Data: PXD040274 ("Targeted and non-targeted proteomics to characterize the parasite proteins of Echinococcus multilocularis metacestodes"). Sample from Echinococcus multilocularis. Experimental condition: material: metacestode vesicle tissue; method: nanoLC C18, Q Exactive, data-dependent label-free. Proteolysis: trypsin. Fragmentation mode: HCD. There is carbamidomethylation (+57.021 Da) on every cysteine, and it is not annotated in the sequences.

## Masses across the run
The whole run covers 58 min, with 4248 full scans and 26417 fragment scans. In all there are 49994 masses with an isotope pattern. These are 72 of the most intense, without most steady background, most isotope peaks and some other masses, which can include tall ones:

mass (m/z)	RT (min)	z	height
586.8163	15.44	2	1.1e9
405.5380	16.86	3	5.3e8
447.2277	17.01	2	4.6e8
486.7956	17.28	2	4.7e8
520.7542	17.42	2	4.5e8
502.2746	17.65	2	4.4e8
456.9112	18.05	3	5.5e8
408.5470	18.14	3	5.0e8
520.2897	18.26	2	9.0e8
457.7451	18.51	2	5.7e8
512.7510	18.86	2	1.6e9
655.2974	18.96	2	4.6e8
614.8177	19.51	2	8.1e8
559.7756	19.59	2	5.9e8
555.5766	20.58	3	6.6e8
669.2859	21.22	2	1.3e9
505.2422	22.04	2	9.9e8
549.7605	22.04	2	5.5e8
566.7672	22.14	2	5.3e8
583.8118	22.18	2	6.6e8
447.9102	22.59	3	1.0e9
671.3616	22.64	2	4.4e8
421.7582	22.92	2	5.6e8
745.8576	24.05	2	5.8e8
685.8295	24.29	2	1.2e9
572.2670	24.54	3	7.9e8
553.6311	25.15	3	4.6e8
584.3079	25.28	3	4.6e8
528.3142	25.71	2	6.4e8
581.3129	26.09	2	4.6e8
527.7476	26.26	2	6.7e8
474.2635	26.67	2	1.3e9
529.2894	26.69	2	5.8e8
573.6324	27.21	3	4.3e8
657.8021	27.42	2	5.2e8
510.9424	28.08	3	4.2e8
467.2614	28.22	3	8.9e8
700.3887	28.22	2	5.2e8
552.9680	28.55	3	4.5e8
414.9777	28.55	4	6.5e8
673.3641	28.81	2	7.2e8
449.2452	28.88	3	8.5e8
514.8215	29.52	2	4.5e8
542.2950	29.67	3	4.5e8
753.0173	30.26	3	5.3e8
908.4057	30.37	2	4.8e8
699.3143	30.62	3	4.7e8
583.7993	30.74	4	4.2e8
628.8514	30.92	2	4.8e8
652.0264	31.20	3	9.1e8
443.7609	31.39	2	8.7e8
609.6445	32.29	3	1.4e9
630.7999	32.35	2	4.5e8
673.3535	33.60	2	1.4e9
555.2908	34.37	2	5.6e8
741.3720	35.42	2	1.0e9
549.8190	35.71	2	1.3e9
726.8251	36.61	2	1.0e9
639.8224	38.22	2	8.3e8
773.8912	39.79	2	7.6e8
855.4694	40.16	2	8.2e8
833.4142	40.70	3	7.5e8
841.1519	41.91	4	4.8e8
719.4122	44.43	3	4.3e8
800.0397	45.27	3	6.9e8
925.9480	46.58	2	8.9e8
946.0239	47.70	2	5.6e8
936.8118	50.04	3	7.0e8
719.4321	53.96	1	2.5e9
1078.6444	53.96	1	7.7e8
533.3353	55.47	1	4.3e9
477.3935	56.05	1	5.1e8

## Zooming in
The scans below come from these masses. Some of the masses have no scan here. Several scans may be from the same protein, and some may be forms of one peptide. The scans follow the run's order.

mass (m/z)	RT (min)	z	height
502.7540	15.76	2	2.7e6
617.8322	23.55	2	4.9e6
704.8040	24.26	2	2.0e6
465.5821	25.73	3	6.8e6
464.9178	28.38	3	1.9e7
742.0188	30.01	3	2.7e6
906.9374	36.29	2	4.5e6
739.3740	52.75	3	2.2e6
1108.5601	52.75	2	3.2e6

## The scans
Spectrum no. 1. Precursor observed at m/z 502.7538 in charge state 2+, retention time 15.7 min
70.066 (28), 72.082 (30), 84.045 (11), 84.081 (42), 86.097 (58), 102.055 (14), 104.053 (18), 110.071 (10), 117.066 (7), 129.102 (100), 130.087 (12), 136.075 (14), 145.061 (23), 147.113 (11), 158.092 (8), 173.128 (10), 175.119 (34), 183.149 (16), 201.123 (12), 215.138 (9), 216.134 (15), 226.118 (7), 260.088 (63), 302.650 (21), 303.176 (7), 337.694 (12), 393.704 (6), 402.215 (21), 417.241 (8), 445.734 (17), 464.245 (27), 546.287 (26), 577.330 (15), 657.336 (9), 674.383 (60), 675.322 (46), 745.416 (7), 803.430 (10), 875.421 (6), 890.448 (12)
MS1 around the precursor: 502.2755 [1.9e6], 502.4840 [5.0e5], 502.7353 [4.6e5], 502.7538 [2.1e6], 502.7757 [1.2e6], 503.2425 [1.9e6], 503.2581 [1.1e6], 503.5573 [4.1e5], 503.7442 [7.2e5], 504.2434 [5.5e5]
Ions assigned: {"70.066": "Imm-P", "86.097": "Imm-L/I", "117.066": "a2", "145.061": "b2", "158.092": "y1-NH3", "175.119": "y1", "260.088": "b3", "337.694": "y6^2", "464.245": "y4", "577.330": "y5", "674.383": "y6", "745.416": "y7"}
Best candidate: SGDAPISTTR (confidence 99%)

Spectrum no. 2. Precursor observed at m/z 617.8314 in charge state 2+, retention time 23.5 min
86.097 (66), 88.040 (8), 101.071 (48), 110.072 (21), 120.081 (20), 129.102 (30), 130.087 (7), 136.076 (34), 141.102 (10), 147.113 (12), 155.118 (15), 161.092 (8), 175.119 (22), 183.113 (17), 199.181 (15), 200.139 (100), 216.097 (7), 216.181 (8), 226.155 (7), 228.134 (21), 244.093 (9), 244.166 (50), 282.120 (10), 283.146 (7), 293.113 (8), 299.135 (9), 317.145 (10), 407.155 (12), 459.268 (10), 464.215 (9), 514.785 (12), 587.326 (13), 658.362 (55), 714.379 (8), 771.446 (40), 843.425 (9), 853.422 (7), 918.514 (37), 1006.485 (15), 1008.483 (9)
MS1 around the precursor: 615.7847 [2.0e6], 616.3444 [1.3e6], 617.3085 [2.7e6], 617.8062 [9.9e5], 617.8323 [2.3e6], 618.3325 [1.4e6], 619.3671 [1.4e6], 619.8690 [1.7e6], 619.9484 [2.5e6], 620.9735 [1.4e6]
Ions assigned: {"86.097": "Imm-L/I", "101.071": "Imm-Q", "120.081": "Imm-F", "161.092": "a2", "175.119": "y1", "299.135": "b3-H2O", "317.145": "b3", "459.268": "y4", "464.215": "b4", "587.326": "y5", "658.362": "y6", "771.446": "y7", "918.514": "y8"}
Best candidate: TSQFIAQNGIR (confidence 99%)

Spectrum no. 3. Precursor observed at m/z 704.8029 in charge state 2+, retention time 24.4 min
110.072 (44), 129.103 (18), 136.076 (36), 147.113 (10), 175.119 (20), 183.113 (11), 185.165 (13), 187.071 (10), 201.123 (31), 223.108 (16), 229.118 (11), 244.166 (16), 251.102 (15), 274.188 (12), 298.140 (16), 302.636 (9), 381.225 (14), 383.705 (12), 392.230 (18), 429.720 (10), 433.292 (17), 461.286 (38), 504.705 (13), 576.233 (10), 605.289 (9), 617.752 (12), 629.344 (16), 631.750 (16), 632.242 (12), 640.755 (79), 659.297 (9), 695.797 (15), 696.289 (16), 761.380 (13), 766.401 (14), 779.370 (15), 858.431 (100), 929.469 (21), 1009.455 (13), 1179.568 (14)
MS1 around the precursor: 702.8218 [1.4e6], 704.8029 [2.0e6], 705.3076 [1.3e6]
Ions assigned: none
Best candidate: no reliable match

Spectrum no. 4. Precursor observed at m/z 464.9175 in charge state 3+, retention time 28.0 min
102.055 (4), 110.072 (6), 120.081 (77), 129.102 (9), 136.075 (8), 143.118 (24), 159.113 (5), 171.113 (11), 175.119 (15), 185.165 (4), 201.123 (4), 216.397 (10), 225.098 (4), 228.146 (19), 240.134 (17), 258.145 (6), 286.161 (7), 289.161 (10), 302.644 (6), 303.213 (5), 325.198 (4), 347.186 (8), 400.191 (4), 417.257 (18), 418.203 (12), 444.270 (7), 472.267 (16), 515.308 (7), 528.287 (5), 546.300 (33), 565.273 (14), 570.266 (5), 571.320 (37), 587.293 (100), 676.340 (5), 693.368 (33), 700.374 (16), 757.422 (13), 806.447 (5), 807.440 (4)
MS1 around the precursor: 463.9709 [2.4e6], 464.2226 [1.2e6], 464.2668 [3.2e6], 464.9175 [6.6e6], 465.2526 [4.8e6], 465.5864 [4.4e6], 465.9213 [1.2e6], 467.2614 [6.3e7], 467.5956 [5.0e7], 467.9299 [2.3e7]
Ions assigned: {"102.055": "Imm-E", "110.072": "Imm-H", "120.081": "Imm-F", "136.075": "Imm-Y", "175.119": "y1", "289.161": "y2", "400.191": "y3-H2O", "418.203": "y3", "528.287": "y4-H2O", "546.300": "y4"}
Best candidate: KYFAHISKENR (confidence 90%)

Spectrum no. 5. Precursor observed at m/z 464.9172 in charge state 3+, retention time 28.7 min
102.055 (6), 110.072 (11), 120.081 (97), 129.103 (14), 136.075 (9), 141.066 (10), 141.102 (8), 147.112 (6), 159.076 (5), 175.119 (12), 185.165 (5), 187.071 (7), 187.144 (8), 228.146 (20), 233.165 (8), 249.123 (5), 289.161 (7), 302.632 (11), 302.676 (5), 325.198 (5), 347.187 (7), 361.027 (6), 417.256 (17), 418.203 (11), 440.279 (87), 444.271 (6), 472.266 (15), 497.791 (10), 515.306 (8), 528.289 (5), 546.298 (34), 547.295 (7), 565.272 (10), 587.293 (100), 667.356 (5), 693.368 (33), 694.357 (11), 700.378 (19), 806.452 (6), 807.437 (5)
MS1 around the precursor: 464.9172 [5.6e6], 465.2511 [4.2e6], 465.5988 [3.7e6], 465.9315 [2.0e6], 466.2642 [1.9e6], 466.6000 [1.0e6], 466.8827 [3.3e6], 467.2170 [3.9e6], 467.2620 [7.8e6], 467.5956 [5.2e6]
The same precursor as scan 4. The peaks in common include scan 4's y1, y2, y3 and y4.
Ions assigned: {"102.055": "Imm-E", "110.072": "Imm-H", "120.081": "Imm-F", "136.075": "Imm-Y", "175.119": "y1", "289.161": "y2", "418.203": "y3", "528.289": "y4-H2O", "546.298": "y4"}
Best candidate: KYFAHISKENR (confidence 90%)

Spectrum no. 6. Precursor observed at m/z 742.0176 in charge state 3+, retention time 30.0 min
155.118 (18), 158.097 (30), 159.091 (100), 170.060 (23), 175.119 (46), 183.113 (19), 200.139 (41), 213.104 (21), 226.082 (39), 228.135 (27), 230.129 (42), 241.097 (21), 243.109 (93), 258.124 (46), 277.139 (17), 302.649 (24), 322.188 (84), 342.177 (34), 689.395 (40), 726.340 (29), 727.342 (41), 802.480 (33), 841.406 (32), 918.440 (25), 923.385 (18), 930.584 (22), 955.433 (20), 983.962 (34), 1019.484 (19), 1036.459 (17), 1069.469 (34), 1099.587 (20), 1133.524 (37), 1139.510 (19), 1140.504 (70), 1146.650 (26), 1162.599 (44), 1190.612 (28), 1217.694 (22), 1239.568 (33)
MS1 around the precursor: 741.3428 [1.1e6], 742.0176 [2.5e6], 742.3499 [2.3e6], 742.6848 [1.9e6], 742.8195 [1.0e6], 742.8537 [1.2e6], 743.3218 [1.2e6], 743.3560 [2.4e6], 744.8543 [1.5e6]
Ions assigned: {"159.091": "Imm-W", "200.139": "y3-NH3^2", "230.129": "a2", "258.124": "b2", "689.395": "y6", "802.480": "y7", "918.440": "y16^2", "983.962": "y17^2", "1019.484": "y18^2", "1146.650": "y10", "1217.694": "y11"}
Best candidate: WAMNEDEMATDKLSEGIRK (confidence 90%)

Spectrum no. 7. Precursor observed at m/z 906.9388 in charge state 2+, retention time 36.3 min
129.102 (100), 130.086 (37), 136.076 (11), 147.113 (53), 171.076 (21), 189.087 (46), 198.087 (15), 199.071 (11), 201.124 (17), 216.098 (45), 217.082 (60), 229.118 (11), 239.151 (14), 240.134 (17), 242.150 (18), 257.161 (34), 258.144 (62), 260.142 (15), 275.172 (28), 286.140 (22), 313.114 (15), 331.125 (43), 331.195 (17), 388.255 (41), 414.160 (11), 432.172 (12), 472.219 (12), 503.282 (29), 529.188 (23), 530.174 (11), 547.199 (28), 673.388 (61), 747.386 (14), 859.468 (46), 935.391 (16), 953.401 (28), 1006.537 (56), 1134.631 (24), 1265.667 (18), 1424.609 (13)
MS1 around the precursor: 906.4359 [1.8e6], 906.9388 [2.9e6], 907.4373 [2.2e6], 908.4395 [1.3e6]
Ions assigned: none
Best candidate: not identified

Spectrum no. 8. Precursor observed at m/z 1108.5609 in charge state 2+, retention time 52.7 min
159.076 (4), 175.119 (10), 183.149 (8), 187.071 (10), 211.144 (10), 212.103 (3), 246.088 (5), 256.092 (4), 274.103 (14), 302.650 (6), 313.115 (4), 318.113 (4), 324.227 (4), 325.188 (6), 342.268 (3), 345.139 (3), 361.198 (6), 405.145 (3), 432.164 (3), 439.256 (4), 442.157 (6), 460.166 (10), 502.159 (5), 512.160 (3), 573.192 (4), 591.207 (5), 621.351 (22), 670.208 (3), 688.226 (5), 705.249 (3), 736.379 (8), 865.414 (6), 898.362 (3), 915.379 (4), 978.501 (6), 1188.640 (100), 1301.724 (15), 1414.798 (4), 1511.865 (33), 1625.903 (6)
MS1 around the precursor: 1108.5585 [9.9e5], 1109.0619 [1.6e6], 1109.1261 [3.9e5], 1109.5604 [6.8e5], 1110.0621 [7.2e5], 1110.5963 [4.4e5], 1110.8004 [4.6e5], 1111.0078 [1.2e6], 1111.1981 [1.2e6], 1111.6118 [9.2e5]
Ions assigned: {"159.076": "a2", "175.119": "y1", "183.149": "int. PL-CO", "187.071": "b2", "211.144": "int. PL", "212.103": "int. NP", "246.088": "int. MN", "256.092": "b3-H2O", "274.103": "b3", "313.115": "b4-H2O", "318.113": "int. GEM", "324.227": "int. PLL", "325.188": "int. NPL", "345.139": "int. ASGE", "361.198": "y2", "405.145": "int. SGEM", "442.157": "b5-H2O", "460.166": "b5", "573.192": "b6-H2O", "591.207": "b6", "621.351": "y4", "688.226": "b7-NH3", "705.249": "b7", "736.379": "y5", "865.414": "y6", "898.362": "b9-NH3", "915.379": "b9", "978.501": "y7", "1188.640": "y9", "1301.724": "y10", "1414.798": "y11", "1511.865": "y12", "1625.903": "y13"}
Best candidate: DASGEMNPLLPLLEDFIWR (confidence 99%)

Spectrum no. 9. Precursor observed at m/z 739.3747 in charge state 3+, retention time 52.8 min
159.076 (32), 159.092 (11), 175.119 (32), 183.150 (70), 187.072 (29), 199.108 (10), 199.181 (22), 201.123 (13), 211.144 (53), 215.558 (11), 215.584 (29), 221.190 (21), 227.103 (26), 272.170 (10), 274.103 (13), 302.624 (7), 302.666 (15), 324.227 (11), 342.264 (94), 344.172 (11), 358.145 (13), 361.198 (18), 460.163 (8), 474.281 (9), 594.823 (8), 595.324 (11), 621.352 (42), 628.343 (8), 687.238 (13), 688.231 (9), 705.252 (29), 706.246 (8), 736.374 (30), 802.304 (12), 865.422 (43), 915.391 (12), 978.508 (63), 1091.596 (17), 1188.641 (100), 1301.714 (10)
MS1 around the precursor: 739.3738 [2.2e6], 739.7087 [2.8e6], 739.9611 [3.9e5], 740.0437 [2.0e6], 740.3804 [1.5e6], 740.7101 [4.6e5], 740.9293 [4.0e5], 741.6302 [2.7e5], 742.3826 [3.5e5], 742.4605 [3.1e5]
The same neutral mass as scan 8, at another charge and at about the same time. The peaks in common include scan 8's y1, y2, y4, y5, y6, y7, y9 and y10.
Ions assigned: {"159.076": "a2", "159.092": "Imm-W", "175.119": "y1", "183.150": "int. PL-CO", "187.072": "b2", "211.144": "int. PL", "274.103": "b3", "302.666": "y4-NH3^2", "324.227": "int. PLL", "344.172": "y2-NH3", "361.198": "y2", "460.163": "b5", "474.281": "y3", "594.823": "y9^2", "595.324": "y9^2 M+1", "621.352": "y4", "687.238": "b7-H2O", "688.231": "b7-NH3", "705.252": "b7", "736.374": "y5", "802.304": "b8", "865.422": "y6", "915.391": "b9", "978.508": "y7", "1091.596": "y8", "1188.641": "y9", "1301.714": "y10"}
Best candidate: DASGEMNPLLPLLEDFIWR (confidence 99%)

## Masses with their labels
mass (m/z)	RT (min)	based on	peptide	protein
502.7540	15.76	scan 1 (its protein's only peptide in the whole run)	SGDAPISTTR	Sidoreflexin (A0A068YET4) (rests on one peptide)
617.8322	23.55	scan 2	TSQFIAQNGIR	Cullin-5 (A0A068Y6Z8)
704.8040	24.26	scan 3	no label	-
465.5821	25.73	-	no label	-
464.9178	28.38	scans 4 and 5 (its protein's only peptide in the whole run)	KYFAHISKENR	Protein SCAI (A0A068YEF6) (rests on one peptide)
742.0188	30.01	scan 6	WAMNEDEMATDKLSEGIRK	Transaldolase (A0A087VYA8)
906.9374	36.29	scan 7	no label	-
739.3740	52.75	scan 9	DASGEMNPLLPLLEDFIWR	Cullin-5 (A0A068Y6Z8)
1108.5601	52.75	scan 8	DASGEMNPLLPLLEDFIWR	Cullin-5 (A0A068Y6Z8)

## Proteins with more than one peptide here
- Scans 2, 8 and 9: 2 peptides of Cullin-5 (A0A068Y6Z8). These scans cover residues 59-69 and 146-164 of its 646 residues.